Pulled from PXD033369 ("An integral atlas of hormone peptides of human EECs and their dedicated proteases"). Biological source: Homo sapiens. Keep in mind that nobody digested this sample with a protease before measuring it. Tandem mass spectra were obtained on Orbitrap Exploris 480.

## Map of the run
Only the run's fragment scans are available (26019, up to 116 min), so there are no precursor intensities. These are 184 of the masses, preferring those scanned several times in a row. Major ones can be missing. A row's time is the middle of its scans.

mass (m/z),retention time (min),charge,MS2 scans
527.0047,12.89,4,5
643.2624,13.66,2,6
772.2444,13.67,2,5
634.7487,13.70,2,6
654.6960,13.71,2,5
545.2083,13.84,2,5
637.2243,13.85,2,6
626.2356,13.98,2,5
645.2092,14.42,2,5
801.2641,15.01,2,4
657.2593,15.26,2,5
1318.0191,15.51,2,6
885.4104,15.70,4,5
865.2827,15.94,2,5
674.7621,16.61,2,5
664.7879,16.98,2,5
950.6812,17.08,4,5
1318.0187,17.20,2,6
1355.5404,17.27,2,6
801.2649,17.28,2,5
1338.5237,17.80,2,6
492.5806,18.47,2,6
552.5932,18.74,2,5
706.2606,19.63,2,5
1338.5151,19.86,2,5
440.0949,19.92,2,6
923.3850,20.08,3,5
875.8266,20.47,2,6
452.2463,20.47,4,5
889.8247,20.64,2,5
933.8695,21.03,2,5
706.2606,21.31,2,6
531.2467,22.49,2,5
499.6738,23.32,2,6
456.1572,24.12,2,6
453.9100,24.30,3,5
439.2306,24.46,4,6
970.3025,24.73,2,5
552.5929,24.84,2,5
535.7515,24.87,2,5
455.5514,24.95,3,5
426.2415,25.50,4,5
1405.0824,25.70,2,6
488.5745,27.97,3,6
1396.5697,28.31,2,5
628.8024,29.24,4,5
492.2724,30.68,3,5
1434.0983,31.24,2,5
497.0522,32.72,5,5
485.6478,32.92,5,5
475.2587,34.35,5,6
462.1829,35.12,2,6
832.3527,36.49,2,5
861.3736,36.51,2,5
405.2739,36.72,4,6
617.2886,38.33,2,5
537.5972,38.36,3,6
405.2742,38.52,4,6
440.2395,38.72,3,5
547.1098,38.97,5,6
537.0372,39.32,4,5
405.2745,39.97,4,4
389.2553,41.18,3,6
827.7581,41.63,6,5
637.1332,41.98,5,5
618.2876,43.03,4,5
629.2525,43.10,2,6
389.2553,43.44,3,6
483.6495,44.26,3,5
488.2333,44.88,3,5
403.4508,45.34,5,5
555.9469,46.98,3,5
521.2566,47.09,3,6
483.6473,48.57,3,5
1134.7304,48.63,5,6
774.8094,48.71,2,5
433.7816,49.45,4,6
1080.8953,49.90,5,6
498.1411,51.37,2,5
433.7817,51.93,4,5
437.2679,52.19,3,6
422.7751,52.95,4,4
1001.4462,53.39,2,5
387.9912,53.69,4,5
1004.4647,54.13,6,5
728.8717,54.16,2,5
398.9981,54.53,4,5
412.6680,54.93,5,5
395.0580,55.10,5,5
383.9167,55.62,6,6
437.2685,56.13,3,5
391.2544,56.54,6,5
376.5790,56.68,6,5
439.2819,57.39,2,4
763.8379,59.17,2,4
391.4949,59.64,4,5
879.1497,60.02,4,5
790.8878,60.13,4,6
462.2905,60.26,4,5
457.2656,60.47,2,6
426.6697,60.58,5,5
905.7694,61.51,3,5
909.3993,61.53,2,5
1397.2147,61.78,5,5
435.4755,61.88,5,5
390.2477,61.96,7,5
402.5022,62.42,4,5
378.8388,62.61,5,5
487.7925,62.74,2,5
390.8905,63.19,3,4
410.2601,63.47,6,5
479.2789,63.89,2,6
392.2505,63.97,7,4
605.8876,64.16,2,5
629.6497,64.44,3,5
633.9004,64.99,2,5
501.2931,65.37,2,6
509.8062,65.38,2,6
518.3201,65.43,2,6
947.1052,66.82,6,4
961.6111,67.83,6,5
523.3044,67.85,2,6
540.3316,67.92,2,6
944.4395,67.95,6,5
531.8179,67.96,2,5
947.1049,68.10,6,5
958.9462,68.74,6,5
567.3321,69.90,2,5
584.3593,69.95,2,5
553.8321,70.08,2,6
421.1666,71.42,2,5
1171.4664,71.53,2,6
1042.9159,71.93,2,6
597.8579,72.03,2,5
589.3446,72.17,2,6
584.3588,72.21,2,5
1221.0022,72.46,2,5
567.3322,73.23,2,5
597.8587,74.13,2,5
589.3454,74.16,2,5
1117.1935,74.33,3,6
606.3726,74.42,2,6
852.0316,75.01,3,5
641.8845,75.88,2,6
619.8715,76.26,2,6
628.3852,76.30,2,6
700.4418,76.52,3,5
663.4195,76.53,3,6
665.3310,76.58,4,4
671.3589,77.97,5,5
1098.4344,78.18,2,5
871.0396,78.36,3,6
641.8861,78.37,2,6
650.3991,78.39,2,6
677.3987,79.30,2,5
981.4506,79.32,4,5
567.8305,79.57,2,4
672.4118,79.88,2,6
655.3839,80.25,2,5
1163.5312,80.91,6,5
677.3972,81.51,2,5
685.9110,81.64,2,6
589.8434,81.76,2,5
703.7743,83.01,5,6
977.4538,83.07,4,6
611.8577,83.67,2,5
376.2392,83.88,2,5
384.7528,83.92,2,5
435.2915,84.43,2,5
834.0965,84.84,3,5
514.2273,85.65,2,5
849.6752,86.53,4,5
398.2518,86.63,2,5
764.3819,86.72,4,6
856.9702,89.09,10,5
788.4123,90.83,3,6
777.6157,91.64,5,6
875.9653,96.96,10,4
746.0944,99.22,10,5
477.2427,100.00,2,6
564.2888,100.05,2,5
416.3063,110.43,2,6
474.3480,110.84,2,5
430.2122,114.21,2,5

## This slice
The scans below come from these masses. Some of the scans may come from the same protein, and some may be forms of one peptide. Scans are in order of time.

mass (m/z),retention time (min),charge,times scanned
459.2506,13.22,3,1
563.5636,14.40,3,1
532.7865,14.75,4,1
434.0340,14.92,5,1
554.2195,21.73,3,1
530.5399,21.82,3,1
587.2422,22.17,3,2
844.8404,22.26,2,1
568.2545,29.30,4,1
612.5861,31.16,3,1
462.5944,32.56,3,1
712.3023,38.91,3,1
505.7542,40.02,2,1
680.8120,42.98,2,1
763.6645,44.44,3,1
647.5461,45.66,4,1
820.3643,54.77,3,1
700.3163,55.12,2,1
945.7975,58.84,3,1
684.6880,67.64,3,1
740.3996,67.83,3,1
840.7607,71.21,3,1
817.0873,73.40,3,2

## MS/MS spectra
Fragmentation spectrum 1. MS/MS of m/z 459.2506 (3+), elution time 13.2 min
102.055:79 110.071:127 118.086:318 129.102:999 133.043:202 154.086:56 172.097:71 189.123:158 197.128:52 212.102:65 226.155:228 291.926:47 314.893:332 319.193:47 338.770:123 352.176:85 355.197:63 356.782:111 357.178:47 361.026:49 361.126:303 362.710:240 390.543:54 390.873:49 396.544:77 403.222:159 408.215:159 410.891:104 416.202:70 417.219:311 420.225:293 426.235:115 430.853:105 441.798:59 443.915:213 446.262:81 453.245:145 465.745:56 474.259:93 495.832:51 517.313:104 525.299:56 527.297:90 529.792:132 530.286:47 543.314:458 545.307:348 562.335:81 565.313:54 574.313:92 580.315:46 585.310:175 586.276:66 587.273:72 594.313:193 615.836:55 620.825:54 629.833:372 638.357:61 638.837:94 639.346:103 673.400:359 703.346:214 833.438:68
Candidates:
1. RITSSKC(+57.02)PKEAV, probability 0.99
Source protein: C-C motif chemokine 2 (CCL2, P13500)
Marked peaks:
| m/z | ion |
|---|---|
| 543.314 | y(5)+ |
| 629.833 | b(11)++ |
| 673.400 | b(6)+ |
| 545.307 | b(5)+ |
| 118.086 | y(1)+ |
| 417.219 | b(7)++ |
| 226.155 | int(PK) |
| 703.346 | y(6)+ |
| 133.043 | Imm-C(cam) |
| 594.313 | b(10)++ |
| 585.310 | b(10)-H2O++ |
| 408.215 | b(7)-H2O++ |
| 189.123 | y(2)+ |
| 453.245 | parent-H2O+++ |
| 529.792 | b(9)++ |
| 426.235 | int(PKEA) |
| 517.313 | a(5)+ |
| 527.297 | b(5)-H2O+ |
| 352.176 | y(6)++ |
| 446.262 | y(4)+ |
| 102.055 | Imm-E |
| 833.438 | b(7)+ |
| 355.197 | int(PKE) |
| 525.299 | y(5)-H2O+ |
| 465.745 | b(8)++ |
| 620.825 | b(11)-H2O++ |

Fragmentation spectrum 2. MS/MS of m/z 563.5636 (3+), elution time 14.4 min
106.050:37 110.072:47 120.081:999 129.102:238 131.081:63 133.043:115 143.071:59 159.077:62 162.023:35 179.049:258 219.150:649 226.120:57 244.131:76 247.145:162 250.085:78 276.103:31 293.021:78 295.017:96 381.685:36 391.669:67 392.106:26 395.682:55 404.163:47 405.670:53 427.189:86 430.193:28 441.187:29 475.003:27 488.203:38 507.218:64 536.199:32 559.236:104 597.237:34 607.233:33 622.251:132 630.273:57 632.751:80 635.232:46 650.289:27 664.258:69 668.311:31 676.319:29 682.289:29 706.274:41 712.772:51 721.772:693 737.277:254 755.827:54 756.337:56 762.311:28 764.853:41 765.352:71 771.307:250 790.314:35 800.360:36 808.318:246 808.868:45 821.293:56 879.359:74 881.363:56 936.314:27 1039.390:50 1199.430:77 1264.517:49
Candidates:
1. FVDKC(+57.02)C(+57.02)AADDKEAC(+57.02), probability 0.99
Source protein: Albumin (ALB, P02769, Bos taurus), a common contaminant
Marked peaks:
| m/z | ion |
|---|---|
| 120.081 | Imm-F |
| 721.772 | y(12)++ |
| 219.150 | a(2)+ |
| 179.049 | y(1)+ |
| 737.277 | y(6)+ |
| 771.307 | y(13)++ |
| 808.318 | y(7)+ |
| 247.145 | b(2)+ |
| 622.251 | y(5)+ |
| 133.043 | Imm-C(cam) |
| 250.085 | y(2)+ |
| 1199.430 | y(10)+ |
| 244.131 | int(DK) |
| 879.359 | y(8)+ |
| 664.258 | y(11)++ |
| 507.218 | y(4)+ |
| 881.363 | b(7)+ |
| 755.827 | b(13)++ |
| 405.670 | b(6)++ |
| 712.772 | y(12)-H2O++ |
| 1039.390 | y(9)+ |
| 404.163 | int(DKC(+57.02)) |
| 488.203 | int(DDKE) |
| 790.314 | y(7)-H2O+ |
| 441.187 | b(7)++ |
| 762.311 | y(13)-H2O++ |
| 430.193 | int(ADDK) |
| 650.289 | b(5)+ |
| 392.106 | int(C(+57.02)C(+57.02)A) |

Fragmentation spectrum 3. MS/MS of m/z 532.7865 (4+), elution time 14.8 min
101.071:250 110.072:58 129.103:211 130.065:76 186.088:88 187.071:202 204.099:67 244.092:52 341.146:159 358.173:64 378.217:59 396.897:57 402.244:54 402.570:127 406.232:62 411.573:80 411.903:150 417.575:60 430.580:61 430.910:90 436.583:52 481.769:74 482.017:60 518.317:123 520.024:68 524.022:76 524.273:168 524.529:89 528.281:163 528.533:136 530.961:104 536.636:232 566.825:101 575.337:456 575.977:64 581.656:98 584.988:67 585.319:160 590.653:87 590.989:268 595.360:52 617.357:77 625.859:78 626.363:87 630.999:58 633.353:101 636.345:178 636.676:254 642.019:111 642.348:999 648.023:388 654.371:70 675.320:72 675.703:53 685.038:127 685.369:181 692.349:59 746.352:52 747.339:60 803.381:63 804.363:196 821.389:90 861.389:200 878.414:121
Candidates:
1. KKRPKPGGWNTGGSRYPGQG, probability 0.90
Source protein: Major prion protein (PRNP, P04156)
Marked peaks:
| m/z | ion |
|---|---|
| 642.348 | b(18)+++ |
| 575.337 | b(10)++ |
| 590.989 | b(16)+++ |
| 101.071 | Imm-Q |
| 536.636 | b(15)+++ |
| 129.103 | b(2)++ |
| 187.071 | y(2)-NH3+ |
| 861.389 | y(9)-NH3+ |
| 804.363 | y(8)-NH3+ |
| 685.369 | b(19)+++ isotope |
| 528.281 | parent-H2O++++ |
| 341.146 | y(4)-NH3+ |
| 528.533 | parent-NH3++++ |
| 685.038 | b(19)+++ |
| 518.317 | b(9)++ |
| 878.414 | y(9)+ |
| 566.825 | b(10)-NH3++ |
| 821.389 | y(8)+ |
| 186.088 | y(2)-H2O+ |
| 626.363 | b(11)++ isotope |
| 625.859 | b(11)++ |
| 654.371 | b(12)++ |
| 204.099 | y(2)+ |
| 358.173 | y(4)+ |
| 803.381 | y(8)-H2O+ |
| 747.339 | y(7)-NH3+ |
| 417.575 | b(11)+++ |
| 436.583 | b(12)+++ |
| 244.092 | y(3)-NH3+ |

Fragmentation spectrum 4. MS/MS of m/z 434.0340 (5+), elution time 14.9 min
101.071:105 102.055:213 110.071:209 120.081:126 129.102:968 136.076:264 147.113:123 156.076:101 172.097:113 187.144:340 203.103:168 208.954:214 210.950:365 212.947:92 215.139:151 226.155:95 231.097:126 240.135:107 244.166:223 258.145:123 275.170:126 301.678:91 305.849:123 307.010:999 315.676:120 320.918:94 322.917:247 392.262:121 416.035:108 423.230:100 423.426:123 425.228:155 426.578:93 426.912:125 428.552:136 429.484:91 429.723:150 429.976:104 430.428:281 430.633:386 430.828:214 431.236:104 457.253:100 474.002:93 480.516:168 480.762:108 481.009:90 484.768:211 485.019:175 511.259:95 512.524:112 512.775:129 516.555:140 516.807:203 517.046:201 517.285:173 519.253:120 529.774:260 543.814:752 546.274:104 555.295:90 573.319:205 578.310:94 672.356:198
Candidates:
1. TEKEKYEITEQRKIDQK, probability 0.90
Source protein: Large ribosomal subunit protein eL6 (RPL6, Q02878)
Marked peaks:
| m/z | ion |
|---|---|
| 129.102 | y(1)-H2O+ |
| 430.633 | parent-NH3^5 |
| 430.428 | parent-H2O^5 |
| 136.076 | Imm-Y |
| 102.055 | Imm-E |
| 573.319 | y(9)++ |
| 203.103 | a(2)+ |
| 275.170 | y(2)+ |
| 231.097 | b(2)+ |
| 147.113 | y(1)+ |
| 305.849 | y(7)+++ |
| 258.145 | y(2)-NH3+ |
| 101.071 | Imm-Q |
| 511.259 | b(8)++ |
| 555.295 | b(13)+++ |

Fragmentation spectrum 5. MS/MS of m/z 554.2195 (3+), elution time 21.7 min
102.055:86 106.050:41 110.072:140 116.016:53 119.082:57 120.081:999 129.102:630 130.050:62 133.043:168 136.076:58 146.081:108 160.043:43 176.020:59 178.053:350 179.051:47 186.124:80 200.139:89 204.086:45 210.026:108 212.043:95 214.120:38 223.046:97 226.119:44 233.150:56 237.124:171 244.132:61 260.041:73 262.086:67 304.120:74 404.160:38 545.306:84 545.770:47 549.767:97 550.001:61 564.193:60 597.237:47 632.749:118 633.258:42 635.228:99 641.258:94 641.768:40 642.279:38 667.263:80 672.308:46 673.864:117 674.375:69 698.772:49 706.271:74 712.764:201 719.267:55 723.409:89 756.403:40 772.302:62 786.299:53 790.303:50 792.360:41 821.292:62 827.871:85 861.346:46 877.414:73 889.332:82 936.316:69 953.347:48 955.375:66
Candidates:
1. DKC(+57.02)C(+57.02)AADDKEAC(+57.02)FA, probability 0.99
Source protein: Albumin (ALB, P02769, Bos taurus), a common contaminant
Marked peaks:
| m/z | ion |
|---|---|
| 120.081 | Imm-F |
| 712.764 | b(12)++ |
| 237.124 | y(2)+ |
| 133.043 | Imm-C(cam) |
| 632.749 | b(11)++ |
| 635.228 | b(5)+ |
| 102.055 | Imm-E |
| 706.271 | b(6)+ |
| 936.316 | b(8)+ |
| 955.375 | y(8)+ |
| 821.292 | b(7)+ |
| 244.132 | b(2)+ |
| 564.193 | b(4)+ |
| 786.299 | b(13)++ |
| 597.237 | y(5)+ |
| 226.119 | b(2)-H2O+ |
| 404.160 | b(3)+ |

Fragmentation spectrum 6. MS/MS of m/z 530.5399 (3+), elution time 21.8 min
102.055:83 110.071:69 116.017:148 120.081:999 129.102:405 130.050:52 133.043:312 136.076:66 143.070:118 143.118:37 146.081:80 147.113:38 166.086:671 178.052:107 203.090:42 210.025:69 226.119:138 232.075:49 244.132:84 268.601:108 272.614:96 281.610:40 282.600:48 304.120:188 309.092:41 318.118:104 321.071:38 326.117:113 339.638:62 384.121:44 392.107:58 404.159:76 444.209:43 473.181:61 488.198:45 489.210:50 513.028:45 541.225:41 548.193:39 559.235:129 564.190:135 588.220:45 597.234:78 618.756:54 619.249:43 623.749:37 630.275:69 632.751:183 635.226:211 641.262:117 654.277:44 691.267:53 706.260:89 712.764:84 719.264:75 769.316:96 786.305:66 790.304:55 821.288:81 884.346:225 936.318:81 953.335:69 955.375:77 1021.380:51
Compared with scan 5, this peptide measures about 71.04 Da lighter. Recurring here: that scan's b(3)+, b(4)+, b(5)+, b(6)+, b(7)+, b(8)+, b(11)++ and b(12)++. Moved by the same mass: scan 5's y(2)+ to 166.086 (y(1)+ here), y(8)+ to 884.346 (y(7)+ here).
Candidates:
1. DKC(+57.02)C(+57.02)AADDKEAC(+57.02)F, probability 0.99
Source protein: Albumin (ALB, P02769, Bos taurus), a common contaminant
Marked peaks:
| m/z | ion |
|---|---|
| 120.081 | Imm-F |
| 166.086 | y(1)+ |
| 133.043 | Imm-C(cam) |
| 884.346 | y(7)+ |
| 635.226 | b(5)+ |
| 632.751 | b(11)++ |
| 226.119 | b(2)-H2O+ |
| 564.190 | b(4)+ |
| 326.117 | y(2)+ |
| 318.118 | b(5)++ |
| 769.316 | y(6)+ |
| 706.260 | b(6)+ |
| 244.132 | b(2)+ |
| 712.764 | b(12)++ |
| 102.055 | Imm-E |
| 936.318 | b(8)+ |
| 821.288 | b(7)+ |
| 597.234 | b(10)++ |
| 955.375 | y(8)+ |
| 404.159 | b(3)+ |
| 392.107 | int(C(+57.02)C(+57.02)A) |
| 489.210 | int(KEAC(+57.02)) |
| 232.075 | int(C(+57.02)A) |
| 282.600 | b(4)++ |
| 488.198 | int(DDKE) |
| 588.220 | b(10)-H2O++ |
| 444.209 | int(DKEA) |
| 321.071 | int(C(+57.02)C(+57.02)) |
| 623.749 | b(11)-H2O++ |

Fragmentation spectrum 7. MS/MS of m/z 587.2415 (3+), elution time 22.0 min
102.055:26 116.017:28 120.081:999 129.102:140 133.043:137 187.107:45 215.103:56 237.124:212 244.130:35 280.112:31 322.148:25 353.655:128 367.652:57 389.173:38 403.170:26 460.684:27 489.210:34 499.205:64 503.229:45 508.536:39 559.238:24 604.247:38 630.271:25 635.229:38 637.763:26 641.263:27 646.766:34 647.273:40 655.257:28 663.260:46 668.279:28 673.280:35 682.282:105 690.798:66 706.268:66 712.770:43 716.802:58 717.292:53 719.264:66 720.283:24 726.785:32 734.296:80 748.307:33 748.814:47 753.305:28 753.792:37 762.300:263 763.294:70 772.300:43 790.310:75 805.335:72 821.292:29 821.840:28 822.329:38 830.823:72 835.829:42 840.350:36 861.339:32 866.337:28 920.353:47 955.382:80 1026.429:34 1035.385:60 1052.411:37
Against scan 5, this peptide measures about 99.07 Da heavier. The peaks in common include that scan's y(2)+ and y(8)+. Shifted by that mass: scan 5's b(3)+ to 503.229 (b(4)+ here), b(4)+ to 663.260 (b(5)+ here), b(5)+ to 734.296 (b(6)+ here), b(6)+ to 805.335 (b(7)+ here), b(7)+ to 920.353 (b(8)+ here).
Candidates:
1. VDKC(+57.02)C(+57.02)AADDKEAC(+57.02)FA, probability 0.99
Source protein: Albumin (ALB, P02769, Bos taurus), a common contaminant
Marked peaks:
| m/z | ion |
|---|---|
| 120.081 | Imm-F |
| 762.300 | b(13)++ |
| 237.124 | y(2)+ |
| 133.043 | Imm-C(cam) |
| 682.282 | b(12)++ |
| 955.382 | y(8)+ |
| 734.296 | b(6)+ |
| 830.823 | y(14)++ |
| 805.335 | b(7)+ |
| 1035.385 | b(9)+ |
| 367.652 | b(6)++ |
| 215.103 | b(2)+ |
| 920.353 | b(8)+ |
| 663.260 | b(5)+ |
| 503.229 | b(4)+ |
| 187.107 | a(2)+ |
| 835.829 | b(14)++ |
| 647.273 | b(11)++ isotope |
| 753.792 | b(13)-NH3++ |
| 840.350 | y(7)+ |
| 673.280 | b(12)-H2O++ |
| 244.130 | int(DK) |
| 489.210 | int(KEAC(+57.02)) |
| 646.766 | b(11)++ |
| 1026.429 | y(9)+ |
| 460.684 | b(8)++ |
| 102.055 | Imm-E |
| 403.170 | b(7)++ |
| 637.763 | b(11)-H2O++ |

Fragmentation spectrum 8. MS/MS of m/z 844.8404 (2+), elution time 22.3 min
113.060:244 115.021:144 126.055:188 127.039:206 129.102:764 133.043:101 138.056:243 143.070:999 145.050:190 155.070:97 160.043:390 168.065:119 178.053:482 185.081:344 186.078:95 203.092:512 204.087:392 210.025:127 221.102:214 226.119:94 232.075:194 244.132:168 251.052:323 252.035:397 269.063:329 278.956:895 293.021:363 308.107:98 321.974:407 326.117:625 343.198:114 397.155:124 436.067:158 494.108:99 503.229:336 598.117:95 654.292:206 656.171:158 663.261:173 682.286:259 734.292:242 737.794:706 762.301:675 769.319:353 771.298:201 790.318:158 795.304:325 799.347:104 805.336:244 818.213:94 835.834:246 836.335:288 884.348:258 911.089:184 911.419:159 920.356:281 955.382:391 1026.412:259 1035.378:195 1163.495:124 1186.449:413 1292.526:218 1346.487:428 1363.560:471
Compared with scan 7, the neutral mass is about 71.04 Da lighter. Recurring here: scan 7's b(4)+, b(5)+, b(6)+, b(7)+, b(8)+, b(9)+, b(12)++ and b(13)++. Shifted by that mass, divided by the ion's charge: that scan's y(7)+ to 769.319 (y(6)+ here), y(8)+ to 884.348 (y(7)+ here), y(9)+ to 955.382 (y(8)+ here), y(14)++ to 795.304 (y(13)++ here).
Candidates:
1. VDKC(+57.02)C(+57.02)AADDKEAC(+57.02)F, probability 0.99
Source protein: Albumin (ALB, P02769, Bos taurus), a common contaminant
Marked peaks:
| m/z | ion |
|---|---|
| 737.794 | y(12)++ |
| 762.301 | b(13)++ |
| 326.117 | y(2)+ |
| 1363.560 | b(12)+ |
| 1346.487 | y(11)+ |
| 1186.449 | y(10)+ |
| 955.382 | y(8)+ |
| 769.319 | y(6)+ |
| 503.229 | b(4)+ |
| 795.304 | y(13)++ |
| 836.335 | parent-NH3++ |
| 920.356 | b(8)+ |
| 682.286 | b(12)++ |
| 1026.412 | y(9)+ |
| 884.348 | y(7)+ |
| 835.834 | parent-H2O++ |
| 805.336 | b(7)+ |
| 734.292 | b(6)+ |
| 1292.526 | b(11)+ |
| 654.292 | y(5)+ |
| 1035.378 | b(9)+ |
| 232.075 | int(C(+57.02)A) |
| 663.261 | b(5)+ |
| 1163.495 | b(10)+ |
| 397.155 | y(3)+ |
| 343.198 | b(3)+ |
| 133.043 | Imm-C(cam) |
| 308.107 | y(2)-H2O+ |

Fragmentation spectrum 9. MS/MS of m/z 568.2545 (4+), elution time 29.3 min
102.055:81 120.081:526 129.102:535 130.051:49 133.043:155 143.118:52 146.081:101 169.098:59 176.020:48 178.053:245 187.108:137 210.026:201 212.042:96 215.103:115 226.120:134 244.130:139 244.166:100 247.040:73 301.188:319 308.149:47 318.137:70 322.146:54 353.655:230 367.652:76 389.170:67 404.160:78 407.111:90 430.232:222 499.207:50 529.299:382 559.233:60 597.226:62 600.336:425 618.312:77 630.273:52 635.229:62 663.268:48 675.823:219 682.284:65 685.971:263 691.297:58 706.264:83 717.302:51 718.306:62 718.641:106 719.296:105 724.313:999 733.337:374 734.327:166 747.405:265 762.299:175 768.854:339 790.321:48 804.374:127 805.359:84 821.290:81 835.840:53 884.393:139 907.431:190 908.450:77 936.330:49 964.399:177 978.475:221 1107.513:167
Relative to scan 7, this peptide measures about 510.29 Da heavier. Shared peaks include scan 7's b(2)+, b(6)++, b(12)++, b(13)++ and b(14)++. Shifted by that mass: scan 7's y(2)+ to 747.405 (y(7)+ here).
Candidates:
1. VDKC(+57.02)C(+57.02)AADDKEAC(+57.02)FAVEGPK, probability 0.99
Source protein: Albumin (ALB, P02769, Bos taurus), a common contaminant
Marked peaks:
| m/z | ion |
|---|---|
| 724.313 | y(19)+++ |
| 129.102 | y(1)-H2O+ |
| 120.081 | Imm-F |
| 600.336 | y(6)+ |
| 529.299 | y(5)+ |
| 733.337 | y(13)++ |
| 768.854 | y(14)++ |
| 301.188 | y(3)+ |
| 747.405 | y(7)+ |
| 685.971 | y(18)+++ |
| 430.232 | y(4)+ |
| 978.475 | y(9)+ |
| 675.823 | y(12)++ |
| 907.431 | y(8)+ |
| 964.399 | y(17)++ |
| 762.299 | b(13)++ |
| 1107.513 | y(10)+ |
| 133.043 | Imm-C(cam) |
| 244.130 | int(DK) |
| 884.393 | y(16)++ |
| 187.108 | a(2)+ |
| 804.374 | y(15)++ |
| 215.103 | b(2)+ |
| 244.166 | y(2)+ |
| 102.055 | Imm-E |
| 404.160 | int(DKC(+57.02)) |
| 618.312 | y(11)++ |
| 367.652 | b(6)++ |
| 682.284 | b(12)++ |
| 835.840 | b(14)++ |

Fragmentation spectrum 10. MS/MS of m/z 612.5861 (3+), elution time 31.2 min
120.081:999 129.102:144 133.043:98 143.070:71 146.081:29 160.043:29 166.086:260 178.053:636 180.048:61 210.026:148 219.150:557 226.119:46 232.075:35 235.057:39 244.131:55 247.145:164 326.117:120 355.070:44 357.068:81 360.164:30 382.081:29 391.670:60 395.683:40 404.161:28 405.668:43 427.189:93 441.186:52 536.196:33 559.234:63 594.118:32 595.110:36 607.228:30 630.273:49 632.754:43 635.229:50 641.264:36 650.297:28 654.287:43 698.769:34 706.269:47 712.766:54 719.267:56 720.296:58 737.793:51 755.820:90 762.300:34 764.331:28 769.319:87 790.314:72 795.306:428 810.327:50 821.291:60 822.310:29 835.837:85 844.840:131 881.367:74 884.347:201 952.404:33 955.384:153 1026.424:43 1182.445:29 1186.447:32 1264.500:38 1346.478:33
Against scan 2, the neutral mass is about 147.07 Da heavier. Recurring here: that scan's b(2)+, b(5)+, b(6)++, b(7)+, b(7)++ and b(13)++. Shifted by that mass: that scan's y(1)+ to 326.117 (y(2)+ here), y(4)+ to 654.287 (y(5)+ here), y(5)+ to 769.319 (y(6)+ here), y(6)+ to 884.347 (y(7)+ here), y(7)+ to 955.384 (y(8)+ here).
Candidates:
1. FVDKC(+57.02)C(+57.02)AADDKEAC(+57.02)F, probability 0.99
Source protein: Albumin (ALB, P02769, Bos taurus), a common contaminant
Marked peaks:
| m/z | ion |
|---|---|
| 120.081 | Imm-F |
| 219.150 | a(2)+ |
| 795.306 | y(13)++ |
| 166.086 | y(1)+ |
| 884.347 | y(7)+ |
| 247.145 | b(2)+ |
| 955.384 | y(8)+ |
| 844.840 | y(14)++ |
| 326.117 | y(2)+ |
| 133.043 | Imm-C(cam) |
| 755.820 | b(13)++ |
| 769.319 | y(6)+ |
| 835.837 | b(14)++ |
| 881.367 | b(7)+ |
| 720.296 | b(12)++ |
| 244.131 | int(DK) |
| 441.186 | b(7)++ |
| 737.793 | y(12)++ |
| 810.327 | b(6)+ |
| 405.668 | b(6)++ |
| 1026.424 | y(9)+ |
| 654.287 | y(5)+ |
| 232.075 | int(C(+57.02)A) |
| 1346.478 | y(11)+ |
| 952.404 | b(8)+ |
| 1186.447 | y(10)+ |
| 404.161 | int(DKC(+57.02)) |
| 650.297 | b(5)+ |

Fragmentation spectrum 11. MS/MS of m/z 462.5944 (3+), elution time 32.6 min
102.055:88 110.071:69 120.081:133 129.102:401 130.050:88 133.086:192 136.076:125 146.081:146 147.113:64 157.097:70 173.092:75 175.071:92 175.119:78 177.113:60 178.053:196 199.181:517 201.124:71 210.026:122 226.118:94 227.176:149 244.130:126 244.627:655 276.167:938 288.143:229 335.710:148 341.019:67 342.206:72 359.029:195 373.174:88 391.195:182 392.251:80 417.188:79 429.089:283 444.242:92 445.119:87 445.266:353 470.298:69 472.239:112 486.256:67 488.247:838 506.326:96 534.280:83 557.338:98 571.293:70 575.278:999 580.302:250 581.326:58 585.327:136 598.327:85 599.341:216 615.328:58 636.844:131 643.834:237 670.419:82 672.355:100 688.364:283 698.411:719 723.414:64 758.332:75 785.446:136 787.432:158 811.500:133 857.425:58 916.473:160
Candidates: none found

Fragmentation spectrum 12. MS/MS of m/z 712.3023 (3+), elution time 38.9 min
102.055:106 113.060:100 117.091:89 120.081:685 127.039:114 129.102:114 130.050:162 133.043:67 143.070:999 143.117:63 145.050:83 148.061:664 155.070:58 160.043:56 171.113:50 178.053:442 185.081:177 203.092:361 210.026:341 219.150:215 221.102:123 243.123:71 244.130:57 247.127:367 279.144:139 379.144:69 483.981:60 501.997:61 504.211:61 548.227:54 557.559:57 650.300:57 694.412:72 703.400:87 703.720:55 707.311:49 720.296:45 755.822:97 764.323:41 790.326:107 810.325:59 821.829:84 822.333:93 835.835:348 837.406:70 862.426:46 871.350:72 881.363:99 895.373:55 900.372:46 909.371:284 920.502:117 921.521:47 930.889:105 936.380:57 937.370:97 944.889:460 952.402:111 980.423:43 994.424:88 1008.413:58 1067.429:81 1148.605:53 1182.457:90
Against scan 10, the neutral mass is about 299.15 Da heavier. Shared peaks include that scan's b(5)+, b(6)+, b(7)+, b(8)+, b(12)++, b(13)++ and b(14)++.
Candidates:
1. FVDKC(+57.02)C(+57.02)AADDKEAC(+57.02)FAVE, probability 0.99
Source protein: Albumin (ALB, P02769, Bos taurus), a common contaminant
Marked peaks:
| m/z | ion |
|---|---|
| 120.081 | Imm-F |
| 148.061 | y(1)+ |
| 944.889 | b(16)++ |
| 247.127 | y(2)+ |
| 835.835 | b(14)++ |
| 909.371 | b(15)++ |
| 219.150 | a(2)+ |
| 130.050 | y(1)-H2O+ |
| 952.402 | b(8)+ |
| 102.055 | Imm-E |
| 881.363 | b(7)+ |
| 755.822 | b(13)++ |
| 1182.457 | b(10)+ |
| 994.424 | b(17)++ |
| 1067.429 | b(9)+ |
| 379.144 | int(AC(+57.02)F) |
| 133.043 | Imm-C(cam) |
| 143.117 | int(AV-CO) |
| 810.325 | b(6)+ |
| 244.130 | int(DK) |
| 936.380 | b(16)-NH3++ |
| 650.300 | b(5)+ |
| 171.113 | int(AV) |
| 900.372 | b(15)-H2O++ |
| 720.296 | b(12)++ |

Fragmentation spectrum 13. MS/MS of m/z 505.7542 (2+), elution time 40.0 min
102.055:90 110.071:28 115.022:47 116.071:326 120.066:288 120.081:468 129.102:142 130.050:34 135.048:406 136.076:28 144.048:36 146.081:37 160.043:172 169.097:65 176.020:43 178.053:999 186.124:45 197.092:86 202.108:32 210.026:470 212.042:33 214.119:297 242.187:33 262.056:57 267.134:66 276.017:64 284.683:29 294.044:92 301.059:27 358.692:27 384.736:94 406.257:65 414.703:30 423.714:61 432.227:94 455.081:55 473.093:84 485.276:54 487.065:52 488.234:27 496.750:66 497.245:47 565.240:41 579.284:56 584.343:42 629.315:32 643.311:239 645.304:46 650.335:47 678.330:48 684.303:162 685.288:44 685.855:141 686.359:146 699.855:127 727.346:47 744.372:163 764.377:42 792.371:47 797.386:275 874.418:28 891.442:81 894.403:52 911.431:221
Candidates:
1. VNLKEC(+57.02)FT, probability 0.99
Source protein: Desmocollin-2 (DSC2, Q02487)
Marked peaks:
| m/z | ion |
|---|---|
| 120.081 | Imm-F |
| 214.119 | b(2)+ |
| 120.066 | y(1)+ |
| 797.386 | y(6)+ |
| 911.431 | y(7)+ |
| 744.372 | b(6)+ |
| 684.303 | y(5)+ |
| 102.055 | y(1)-H2O+ |
| 197.092 | b(2)-NH3+ |
| 891.442 | b(7)+ |
| 267.134 | y(2)+ |
| 496.750 | parent-H2O++ |
| 485.276 | int(NLKE) |
| 894.403 | y(7)-NH3+ |
| 727.346 | b(6)-NH3+ |
| 497.245 | parent-NH3++ |
| 186.124 | a(2)+ |
| 584.343 | b(5)+ |
| 874.418 | b(7)-NH3+ |

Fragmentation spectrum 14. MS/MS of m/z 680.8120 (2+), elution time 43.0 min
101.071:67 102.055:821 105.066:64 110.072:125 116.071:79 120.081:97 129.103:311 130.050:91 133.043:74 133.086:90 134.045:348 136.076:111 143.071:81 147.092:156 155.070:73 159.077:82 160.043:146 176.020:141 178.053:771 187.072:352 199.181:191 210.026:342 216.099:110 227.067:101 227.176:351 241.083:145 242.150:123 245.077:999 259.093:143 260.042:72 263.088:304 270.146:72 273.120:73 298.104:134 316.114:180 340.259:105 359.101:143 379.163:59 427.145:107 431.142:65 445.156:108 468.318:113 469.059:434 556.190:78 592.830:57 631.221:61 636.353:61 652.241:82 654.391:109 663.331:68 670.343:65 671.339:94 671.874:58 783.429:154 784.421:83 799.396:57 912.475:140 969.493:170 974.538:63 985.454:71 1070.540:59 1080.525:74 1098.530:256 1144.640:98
Candidates:
1. LLLQGEEEGEED, probability 0.99
Source protein: Transcriptional activator protein Pur-alpha (PURA, Q00577)
Marked peaks:
| m/z | ion |
|---|---|
| 245.077 | y(2)-H2O+ |
| 102.055 | Imm-E |
| 227.176 | b(2)+ |
| 134.045 | y(1)+ |
| 263.088 | y(2)+ |
| 1098.530 | b(10)+ |
| 199.181 | a(2)+ |
| 316.114 | int(GEE) |
| 969.493 | b(9)+ |
| 783.429 | b(7)+ |
| 912.475 | b(8)+ |
| 298.104 | int(GEE-H2O) |
| 468.318 | b(4)+ |
| 654.391 | b(6)+ |
| 445.156 | int(GEEE) |
| 340.259 | b(3)+ |
| 1080.525 | b(10)-H2O+ |
| 101.071 | Imm-Q |
| 431.142 | y(4)-H2O+ |
| 1070.540 | a(10)+ |

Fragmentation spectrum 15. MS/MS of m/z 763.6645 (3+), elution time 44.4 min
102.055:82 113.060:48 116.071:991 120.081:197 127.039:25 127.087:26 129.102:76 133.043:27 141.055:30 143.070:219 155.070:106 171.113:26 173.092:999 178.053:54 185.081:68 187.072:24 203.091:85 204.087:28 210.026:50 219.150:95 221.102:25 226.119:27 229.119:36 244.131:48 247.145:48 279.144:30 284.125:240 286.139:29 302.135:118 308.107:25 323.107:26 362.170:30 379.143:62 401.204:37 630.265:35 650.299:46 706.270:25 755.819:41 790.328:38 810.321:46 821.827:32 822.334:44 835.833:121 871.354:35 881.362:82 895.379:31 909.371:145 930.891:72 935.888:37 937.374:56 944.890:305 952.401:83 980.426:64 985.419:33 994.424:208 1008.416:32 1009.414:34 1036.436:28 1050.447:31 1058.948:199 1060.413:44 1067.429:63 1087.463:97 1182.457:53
Relative to scan 12, this peptide measures about 154.09 Da heavier. Recurring here: that scan's b(8)+, b(9)+, b(10)+, b(13)++, b(14)++, b(15)++, b(16)++ and b(17)++. Moved by the same mass: scan 12's y(2)+ to 401.204 (y(4)+ here).
Candidates:
1. FVDKC(+57.02)C(+57.02)AADDKEAC(+57.02)FAVEGP, probability 0.99
Source protein: Albumin (ALB, P02769, Bos taurus), a common contaminant
Marked peaks:
| m/z | ion |
|---|---|
| 173.092 | y(2)+ |
| 116.071 | y(1)+ |
| 944.890 | b(16)++ |
| 284.125 | y(3)-H2O+ |
| 994.424 | b(17)++ |
| 1058.948 | b(18)++ |
| 120.081 | Imm-F |
| 909.371 | b(15)++ |
| 835.833 | b(14)++ |
| 302.135 | y(3)+ |
| 1087.463 | b(19)++ |
| 219.150 | a(2)+ |
| 952.401 | b(8)+ |
| 881.362 | b(7)+ |
| 102.055 | Imm-E |
| 1067.429 | b(9)+ |
| 379.143 | int(AC(+57.02)F) |
| 1182.457 | b(10)+ |
| 247.145 | b(2)+ |
| 244.131 | int(DK) |
| 810.321 | b(6)+ |
| 650.299 | b(5)+ |
| 755.819 | b(13)++ |
| 401.204 | y(4)+ |
| 935.888 | b(16)-H2O++ |
| 229.119 | int(VE) |
| 985.419 | b(17)-H2O++ |
| 362.170 | b(3)+ |
| 286.139 | int(VEG) |
| 133.043 | Imm-C(cam) |
| 171.113 | int(AV) |
| 308.107 | int(C(+57.02)F) |
| 187.072 | int(AD) |

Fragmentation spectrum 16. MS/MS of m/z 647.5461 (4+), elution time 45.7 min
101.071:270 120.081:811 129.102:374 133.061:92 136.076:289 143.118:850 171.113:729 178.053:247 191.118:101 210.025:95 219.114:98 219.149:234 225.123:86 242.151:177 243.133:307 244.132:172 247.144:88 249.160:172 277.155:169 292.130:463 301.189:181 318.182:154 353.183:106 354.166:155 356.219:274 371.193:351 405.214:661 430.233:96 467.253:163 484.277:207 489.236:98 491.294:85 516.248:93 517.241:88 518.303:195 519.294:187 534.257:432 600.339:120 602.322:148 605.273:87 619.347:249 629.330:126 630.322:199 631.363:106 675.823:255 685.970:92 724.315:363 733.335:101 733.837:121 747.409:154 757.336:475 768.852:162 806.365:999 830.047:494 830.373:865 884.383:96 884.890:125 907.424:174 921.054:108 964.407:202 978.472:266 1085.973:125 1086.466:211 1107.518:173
Relative to scan 9, this peptide measures about 317.17 Da heavier. Recurring here: scan 9's y(10)+, y(12)++, y(13)++, y(14)++, y(16)++, y(17)++, y(18)+++ and y(19)+++.
Candidates:
1. VAFVDKC(+57.02)C(+57.02)AADDKEAC(+57.02)FAVEGPK, probability 0.99
Source protein: Albumin (ALB, P02769, Bos taurus), a common contaminant
Marked peaks:
| m/z | ion |
|---|---|
| 806.365 | y(21)+++ |
| 143.118 | a(2)+ |
| 120.081 | Imm-F |
| 171.113 | b(2)+ |
| 830.047 | y(22)+++ |
| 757.336 | y(20)+++ |
| 129.102 | y(1)-H2O+ |
| 724.315 | y(19)+++ |
| 978.472 | y(9)+ |
| 675.823 | y(12)++ |
| 219.149 | int(FV-CO) |
| 1086.466 | y(19)++ isotope |
| 964.407 | y(17)++ |
| 301.189 | y(3)+ |
| 907.424 | y(8)+ |
| 1107.518 | y(10)+ |
| 244.132 | int(DK) |
| 768.852 | y(14)++ |
| 318.182 | b(3)+ |
| 747.409 | y(7)+ |
| 884.890 | y(16)++ isotope |
| 1085.973 | y(19)++ |
| 733.837 | y(13)++ isotope |
| 600.339 | y(6)+ |
| 191.118 | int(AF-CO) |
| 733.335 | y(13)++ |
| 219.114 | int(AF) |
| 884.383 | y(16)++ |
| 430.233 | y(4)+ |
| 685.970 | y(18)+++ |
| 247.144 | int(FV) |
| 517.241 | b(9)-H2O++ |

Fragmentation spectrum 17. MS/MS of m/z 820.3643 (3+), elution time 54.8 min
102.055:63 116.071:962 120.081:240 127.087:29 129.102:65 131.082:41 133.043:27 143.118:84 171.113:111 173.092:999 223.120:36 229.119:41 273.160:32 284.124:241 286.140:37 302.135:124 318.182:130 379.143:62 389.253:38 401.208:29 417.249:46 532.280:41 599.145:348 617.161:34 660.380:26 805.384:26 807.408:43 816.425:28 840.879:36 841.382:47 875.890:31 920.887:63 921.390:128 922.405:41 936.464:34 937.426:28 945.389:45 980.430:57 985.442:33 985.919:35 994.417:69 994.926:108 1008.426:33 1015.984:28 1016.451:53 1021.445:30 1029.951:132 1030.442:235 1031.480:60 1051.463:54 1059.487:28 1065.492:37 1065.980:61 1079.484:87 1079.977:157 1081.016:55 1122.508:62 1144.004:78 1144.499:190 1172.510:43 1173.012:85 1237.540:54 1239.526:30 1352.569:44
Compared with scan 15, the neutral mass is about 170.10 Da heavier. Recurring here: scan 15's y(1)+, y(2)+, y(3)+ and y(4)+. Shifted by that mass: that scan's b(2)+ to 417.249 (b(4)+ here), b(3)+ to 532.280 (b(5)+ here), b(6)+ to 980.430 (b(8)+ here), b(7)+ to 1051.463 (b(9)+ here), b(8)+ to 1122.508 (b(10)+ here).
Candidates:
1. VAFVDKC(+57.02)C(+57.02)AADDKEAC(+57.02)FAVEGP, probability 0.99
Source protein: Albumin (ALB, P02769, Bos taurus), a common contaminant
Marked peaks:
| m/z | ion |
|---|---|
| 173.092 | y(2)+ |
| 116.071 | y(1)+ |
| 284.124 | y(3)-H2O+ |
| 120.081 | Imm-F |
| 1144.499 | b(20)++ isotope |
| 1079.977 | b(19)++ isotope |
| 1029.951 | b(18)++ |
| 318.182 | b(3)+ |
| 921.390 | b(16)++ isotope |
| 302.135 | y(3)+ |
| 171.113 | b(2)+ |
| 994.926 | b(17)++ isotope |
| 1079.484 | b(19)++ |
| 1173.012 | b(21)++ isotope |
| 143.118 | a(2)+ |
| 1144.004 | b(20)++ |
| 994.417 | b(17)++ |
| 920.887 | b(16)++ |
| 102.055 | Imm-E |
| 1122.508 | b(10)+ |
| 379.143 | int(AC(+57.02)F) |
| 980.430 | b(8)+ |
| 1051.463 | b(9)+ |
| 1237.540 | b(11)+ |
| 841.382 | b(15)++ isotope |
| 417.249 | b(4)+ |
| 1352.569 | b(12)+ |
| 1172.510 | b(21)++ |
| 532.280 | b(5)+ |
| 229.119 | int(VE) |
| 389.253 | a(4)+ |
| 286.140 | int(VEG) |
| 840.879 | b(15)++ |
| 985.919 | b(17)-NH3++ |
| 1021.445 | b(18)-NH3++ |
| 401.208 | y(4)+ |
| 133.043 | Imm-C(cam) |
| 660.380 | b(6)+ |

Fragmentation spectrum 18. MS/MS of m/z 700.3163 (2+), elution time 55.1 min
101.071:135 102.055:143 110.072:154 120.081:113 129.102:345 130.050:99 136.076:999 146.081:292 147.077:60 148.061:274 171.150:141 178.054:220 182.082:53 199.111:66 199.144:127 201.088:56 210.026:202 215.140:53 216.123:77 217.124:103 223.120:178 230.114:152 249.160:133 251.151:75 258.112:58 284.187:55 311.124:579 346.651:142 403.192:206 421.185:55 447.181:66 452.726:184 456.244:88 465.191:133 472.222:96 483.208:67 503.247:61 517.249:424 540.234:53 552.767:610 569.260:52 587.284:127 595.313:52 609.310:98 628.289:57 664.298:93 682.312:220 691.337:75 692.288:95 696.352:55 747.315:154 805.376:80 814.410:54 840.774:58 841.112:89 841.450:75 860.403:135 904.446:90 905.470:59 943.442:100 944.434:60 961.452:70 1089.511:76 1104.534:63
Candidates:
1. VVEQMC(+57.02)ITQYE, probability 0.99
Source protein: Major prion protein (PRNP, P04156)
Marked peaks:
| m/z | ion |
|---|---|
| 136.076 | Imm-Y |
| 311.124 | y(2)+ |
| 148.061 | y(1)+ |
| 747.315 | b(6)+ |
| 102.055 | Imm-E |
| 171.150 | a(2)+ |
| 101.071 | Imm-Q |
| 860.403 | b(7)+ |
| 587.284 | b(5)+ |
| 199.144 | b(2)+ |
| 943.442 | b(8)-H2O+ |
| 130.050 | y(1)-H2O+ |
| 456.244 | b(4)+ |
| 1089.511 | b(9)+ |
| 961.452 | b(8)+ |
| 944.434 | b(8)-NH3+ |
| 540.234 | y(4)+ |

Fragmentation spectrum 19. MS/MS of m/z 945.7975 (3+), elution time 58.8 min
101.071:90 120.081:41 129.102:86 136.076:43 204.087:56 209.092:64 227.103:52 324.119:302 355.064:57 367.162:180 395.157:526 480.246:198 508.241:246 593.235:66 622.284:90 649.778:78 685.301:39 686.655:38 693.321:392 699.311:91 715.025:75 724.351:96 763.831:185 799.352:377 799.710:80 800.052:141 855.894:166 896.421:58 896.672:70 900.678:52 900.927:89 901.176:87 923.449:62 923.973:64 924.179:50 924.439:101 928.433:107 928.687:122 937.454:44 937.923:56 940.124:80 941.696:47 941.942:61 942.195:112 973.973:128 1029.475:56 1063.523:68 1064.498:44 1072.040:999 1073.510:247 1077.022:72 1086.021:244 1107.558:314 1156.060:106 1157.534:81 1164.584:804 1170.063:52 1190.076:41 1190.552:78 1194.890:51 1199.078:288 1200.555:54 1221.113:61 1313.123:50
Candidates:
1. (-17.03)-QPDAINAPVTC(+57.02)C(+57.02)YNFTNRKISVQR, probability 0.90
Source protein: C-C motif chemokine 2 (CCL2, P13500)
Marked peaks:
| m/z | ion |
|---|---|
| 1072.040 | y(17)++ |
| 1164.584 | y(19)++ |
| 395.157 | b(4)+ |
| 693.321 | b(7)+ |
| 1107.558 | y(18)++ |
| 324.119 | b(3)+ |
| 508.241 | b(5)+ |
| 480.246 | a(5)+ |
| 367.162 | a(4)+ |
| 973.973 | y(15)++ |
| 1156.060 | y(19)-NH3++ |
| 101.071 | Imm-Q |
| 622.284 | b(6)+ |
| 940.124 | parent-NH3+++ |
| 1063.523 | y(17)-NH3++ |
| 209.092 | b(2)+ |
| 923.449 | y(14)++ |
| 1221.113 | y(20)++ |
| 136.076 | Imm-Y |
| 120.081 | Imm-F |

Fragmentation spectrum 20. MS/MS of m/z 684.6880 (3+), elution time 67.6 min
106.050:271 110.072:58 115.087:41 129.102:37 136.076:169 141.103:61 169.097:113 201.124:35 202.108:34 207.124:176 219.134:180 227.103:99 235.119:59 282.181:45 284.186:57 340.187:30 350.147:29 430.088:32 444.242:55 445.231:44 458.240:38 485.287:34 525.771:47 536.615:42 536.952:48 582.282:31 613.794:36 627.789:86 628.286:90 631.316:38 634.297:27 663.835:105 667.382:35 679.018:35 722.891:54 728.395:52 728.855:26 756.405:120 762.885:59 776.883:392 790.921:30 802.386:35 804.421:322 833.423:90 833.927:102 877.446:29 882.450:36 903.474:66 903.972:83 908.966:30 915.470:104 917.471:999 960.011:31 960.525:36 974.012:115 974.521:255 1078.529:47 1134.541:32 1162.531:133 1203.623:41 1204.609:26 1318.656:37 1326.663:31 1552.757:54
Candidates:
1. APIPHDGNLYPRLYPELS, probability 0.90
Source protein: Syntenin-1 (SDCBP, O00560)
Marked peaks:
| m/z | ion |
|---|---|
| 917.471 | b(16)++ |
| 804.421 | b(14)++ |
| 106.050 | y(1)+ |
| 974.521 | b(17)++ isotope |
| 219.134 | y(2)+ |
| 207.124 | int(PH-CO) |
| 136.076 | Imm-Y |
| 756.405 | int(PRLYPE) |
| 974.012 | b(17)++ |
| 169.097 | b(2)+ |
| 915.470 | b(9)+ |
| 227.103 | int(PE) |
| 141.103 | a(2)+ |
| 235.119 | int(PH) |
| 110.072 | Imm-H |
| 722.891 | b(13)++ |
| 1078.529 | b(10)+ |
| 282.181 | b(3)+ |
| 445.231 | y(4)+ |
| 631.316 | b(6)+ |
| 458.240 | b(9)++ |
| 679.018 | parent-NH3+++ |
| 802.386 | b(8)+ |
| 201.124 | y(2)-H2O+ |
| 908.966 | b(16)-NH3++ |
| 340.187 | int(PEL) |
| 350.147 | int(PHD) |
| 634.297 | int(PHDGNL) |

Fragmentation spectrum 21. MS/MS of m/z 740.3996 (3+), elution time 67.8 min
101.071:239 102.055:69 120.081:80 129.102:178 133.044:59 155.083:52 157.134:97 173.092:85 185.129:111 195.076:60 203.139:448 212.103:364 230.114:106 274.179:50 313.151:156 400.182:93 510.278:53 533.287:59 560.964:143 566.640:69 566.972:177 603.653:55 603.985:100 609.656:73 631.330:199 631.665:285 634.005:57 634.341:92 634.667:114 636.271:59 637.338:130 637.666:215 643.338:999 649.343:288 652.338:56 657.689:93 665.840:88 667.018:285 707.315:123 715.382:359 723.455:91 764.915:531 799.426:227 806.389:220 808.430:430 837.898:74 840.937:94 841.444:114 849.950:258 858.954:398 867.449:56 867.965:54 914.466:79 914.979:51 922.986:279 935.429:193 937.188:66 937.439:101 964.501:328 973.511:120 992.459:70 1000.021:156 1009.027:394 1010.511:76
Candidates:
1. KEAC(+57.02)FAVEGPKLVVSTQTALA, probability 0.99
Source protein: Albumin (ALB, P02769, Bos taurus), a common contaminant
Marked peaks:
| m/z | ion |
|---|---|
| 764.915 | b(14)++ |
| 203.139 | y(2)+ |
| 808.430 | b(15)++ |
| 858.954 | b(16)++ |
| 1009.027 | b(19)++ |
| 212.103 | int(TQ-H2O) |
| 715.382 | b(13)++ |
| 964.501 | b(18)-H2O++ |
| 922.986 | b(17)++ |
| 849.950 | b(16)-H2O++ |
| 101.071 | Imm-Q |
| 799.426 | b(15)-H2O++ |
| 806.389 | b(7)+ |
| 935.429 | b(8)+ |
| 1000.021 | b(19)-H2O++ |
| 707.315 | b(6)+ |
| 973.511 | b(18)++ |
| 185.129 | y(2)-H2O+ |
| 230.114 | int(TQ) |
| 665.840 | b(12)++ |
| 173.092 | int(TA) |
| 120.081 | Imm-F |
| 914.466 | b(17)-NH3++ |
| 992.459 | b(9)+ |
| 102.055 | Imm-E |
| 133.044 | Imm-C(cam) |
| 155.083 | int(GP) |
| 274.179 | y(3)+ |

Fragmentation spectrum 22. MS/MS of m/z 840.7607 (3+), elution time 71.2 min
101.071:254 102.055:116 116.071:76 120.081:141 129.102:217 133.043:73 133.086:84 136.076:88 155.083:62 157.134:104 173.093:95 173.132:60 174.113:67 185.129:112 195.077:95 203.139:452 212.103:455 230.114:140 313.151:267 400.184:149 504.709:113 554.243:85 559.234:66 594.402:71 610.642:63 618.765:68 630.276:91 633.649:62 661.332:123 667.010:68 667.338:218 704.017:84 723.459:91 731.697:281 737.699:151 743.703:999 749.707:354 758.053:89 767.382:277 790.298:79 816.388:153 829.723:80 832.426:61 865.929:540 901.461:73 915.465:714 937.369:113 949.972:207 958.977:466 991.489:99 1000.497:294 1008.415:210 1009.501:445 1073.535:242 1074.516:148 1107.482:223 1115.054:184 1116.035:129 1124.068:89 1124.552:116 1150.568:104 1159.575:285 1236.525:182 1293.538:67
Against scan 21, this peptide measures about 301.08 Da heavier. The peaks in common include scan 21's y(2)+. Moved by the same mass, divided by the ion's charge: scan 21's b(6)+ to 1008.415 (b(9)+ here), b(7)+ to 1107.482 (b(10)+ here), b(8)+ to 1236.525 (b(11)+ here), b(9)+ to 1293.538 (b(12)+ here), b(12)++ to 816.388 (b(15)++ here).
Candidates:
1. ADDKEAC(+57.02)FAVEGPKLVVSTQTALA, probability 0.99
Source protein: Albumin (ALB, P02769, Bos taurus), a common contaminant
Marked peaks:
| m/z | ion |
|---|---|
| 915.465 | b(17)++ |
| 865.929 | b(16)++ |
| 958.977 | b(18)++ |
| 212.103 | int(TQ-H2O) |
| 203.139 | y(2)+ |
| 1009.501 | b(19)++ |
| 1000.497 | b(19)-H2O++ |
| 1159.575 | b(22)++ |
| 101.071 | Imm-Q |
| 1073.535 | b(20)++ |
| 1107.482 | b(10)+ |
| 1008.415 | b(9)+ |
| 949.972 | b(18)-H2O++ |
| 1115.054 | b(21)-H2O++ |
| 1236.525 | b(11)+ |
| 816.388 | b(15)++ |
| 120.081 | Imm-F |
| 230.114 | int(TQ) |
| 102.055 | Imm-E |
| 504.709 | b(9)++ |
| 937.369 | b(8)+ |
| 185.129 | y(2)-H2O+ |
| 1150.568 | b(22)-H2O++ |
| 173.093 | int(TA) |
| 630.276 | b(6)+ |
| 1124.068 | b(21)++ |
| 554.243 | b(10)++ |
| 790.298 | b(7)+ |
| 133.043 | Imm-C(cam) |
| 618.765 | b(11)++ |
| 1293.538 | b(12)+ |
| 559.234 | b(5)+ |
| 155.083 | int(GP) |

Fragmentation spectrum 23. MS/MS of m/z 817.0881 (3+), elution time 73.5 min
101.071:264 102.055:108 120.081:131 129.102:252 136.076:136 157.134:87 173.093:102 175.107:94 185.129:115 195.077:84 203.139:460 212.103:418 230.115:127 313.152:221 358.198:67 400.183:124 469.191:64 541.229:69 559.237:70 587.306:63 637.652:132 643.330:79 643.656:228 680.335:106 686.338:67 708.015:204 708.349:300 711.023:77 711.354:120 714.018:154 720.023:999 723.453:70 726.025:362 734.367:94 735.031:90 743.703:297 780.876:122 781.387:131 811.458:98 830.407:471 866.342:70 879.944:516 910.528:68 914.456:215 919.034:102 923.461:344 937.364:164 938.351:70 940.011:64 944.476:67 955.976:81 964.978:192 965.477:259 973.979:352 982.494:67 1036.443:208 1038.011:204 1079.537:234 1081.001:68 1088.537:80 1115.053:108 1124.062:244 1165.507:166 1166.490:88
Relative to scan 22, the neutral mass is about 71.02 Da lighter. Shared peaks include that scan's y(2)+. Moved by the same mass, divided by the ion's charge: that scan's b(8)+ to 866.342 (b(7)+ here), b(9)++ to 469.191 (b(8)++ here), b(10)+ to 1036.443 (b(9)+ here), b(15)++ to 780.876 (b(14)++ here), b(16)++ to 830.407 (b(15)++ here).
Candidates:
1. DDKEAC(+57.02)FAVEGPKLVVSTQTALA, probability 0.90
Source protein: Albumin (ALB, P02769, Bos taurus), a common contaminant
Marked peaks:
| m/z | ion |
|---|---|
| 879.944 | b(16)++ |
| 830.407 | b(15)++ |
| 203.139 | y(2)+ |
| 212.103 | int(TQ-H2O) |
| 973.979 | b(18)++ |
| 923.461 | b(17)++ |
| 101.071 | Imm-Q |
| 965.477 | b(18)-NH3++ |
| 1124.062 | b(21)++ |
| 1079.537 | b(20)-H2O++ |
| 914.456 | b(17)-H2O++ |
| 1036.443 | b(9)+ |
| 1038.011 | b(19)++ |
| 964.978 | b(18)-H2O++ |
| 937.364 | b(8)+ |
| 120.081 | Imm-F |
| 230.115 | int(TQ) |
| 780.876 | b(14)++ |
| 185.129 | y(2)-H2O+ |
| 1115.053 | b(21)-H2O++ |
| 102.055 | Imm-E |
| 173.093 | int(TA) |
| 1088.537 | b(20)++ |
| 559.237 | b(5)+ |
| 866.342 | b(7)+ |
| 541.229 | b(5)-H2O+ |
| 469.191 | b(8)++ |
| 587.306 | y(6)-NH3+ |

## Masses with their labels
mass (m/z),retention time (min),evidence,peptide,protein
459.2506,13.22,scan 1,RITSSKC(+57.02)PKEAV,CCL2
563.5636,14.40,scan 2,FVDKC(+57.02)C(+57.02)AADDKEAC(+57.02),"ALB of Bos taurus, a contaminant"
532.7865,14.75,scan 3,KKRPKPGGWNTGGSRYPGQG,PRNP
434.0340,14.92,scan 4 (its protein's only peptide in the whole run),TEKEKYEITEQRKIDQK,RPL6 (rests on one peptide)
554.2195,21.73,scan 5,DKC(+57.02)C(+57.02)AADDKEAC(+57.02)FA,"ALB of Bos taurus, a contaminant"
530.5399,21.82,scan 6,DKC(+57.02)C(+57.02)AADDKEAC(+57.02)F,"ALB of Bos taurus, a contaminant"
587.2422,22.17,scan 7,VDKC(+57.02)C(+57.02)AADDKEAC(+57.02)FA,"ALB of Bos taurus, a contaminant"
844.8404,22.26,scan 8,VDKC(+57.02)C(+57.02)AADDKEAC(+57.02)F,"ALB of Bos taurus, a contaminant"
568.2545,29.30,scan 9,VDKC(+57.02)C(+57.02)AADDKEAC(+57.02)FAVEGPK,"ALB of Bos taurus, a contaminant"
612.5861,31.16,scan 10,FVDKC(+57.02)C(+57.02)AADDKEAC(+57.02)F,"ALB of Bos taurus, a contaminant"
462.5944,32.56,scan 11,unlabelled,-
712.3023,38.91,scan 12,FVDKC(+57.02)C(+57.02)AADDKEAC(+57.02)FAVE,"ALB of Bos taurus, a contaminant"
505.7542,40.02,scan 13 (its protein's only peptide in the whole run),VNLKEC(+57.02)FT,DSC2 (rests on one peptide)
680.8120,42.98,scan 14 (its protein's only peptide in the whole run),LLLQGEEEGEED,PURA (rests on one peptide)
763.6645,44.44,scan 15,FVDKC(+57.02)C(+57.02)AADDKEAC(+57.02)FAVEGP,"ALB of Bos taurus, a contaminant"
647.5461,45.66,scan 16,VAFVDKC(+57.02)C(+57.02)AADDKEAC(+57.02)FAVEGPK,"ALB of Bos taurus, a contaminant"
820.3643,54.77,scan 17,VAFVDKC(+57.02)C(+57.02)AADDKEAC(+57.02)FAVEGP,"ALB of Bos taurus, a contaminant"
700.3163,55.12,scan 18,VVEQMC(+57.02)ITQYE,PRNP
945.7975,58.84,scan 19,(-17.03)-QPDAINAPVTC(+57.02)C(+57.02)YNFTNRKISVQR,CCL2
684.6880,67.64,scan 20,APIPHDGNLYPRLYPELS,SDCBP
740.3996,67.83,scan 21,KEAC(+57.02)FAVEGPKLVVSTQTALA,"ALB of Bos taurus, a contaminant"
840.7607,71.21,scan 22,ADDKEAC(+57.02)FAVEGPKLVVSTQTALA,"ALB of Bos taurus, a contaminant"
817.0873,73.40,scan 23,DDKEAC(+57.02)FAVEGPKLVVSTQTALA,"ALB of Bos taurus, a contaminant"

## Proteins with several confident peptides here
- Scans 1 and 19: 2 peptides of C-C motif chemokine 2 (CCL2, P13500). These scans cover residues 24-47 and 53-64 of its 99 residues.
- Scans 2, 5, 6, 7, 8, 9, 10, 12, 15, 16, 17, 21, 22 and 23: 14 peptides of Albumin (ALB, P02769, Bos taurus), a common contaminant. These scans cover residues 575-607 of its 607 residues.
- Scans 3 and 18: 2 peptides of Major prion protein (PRNP, P04156). These scans cover residues 23-42 and 209-219 of its 253 residues.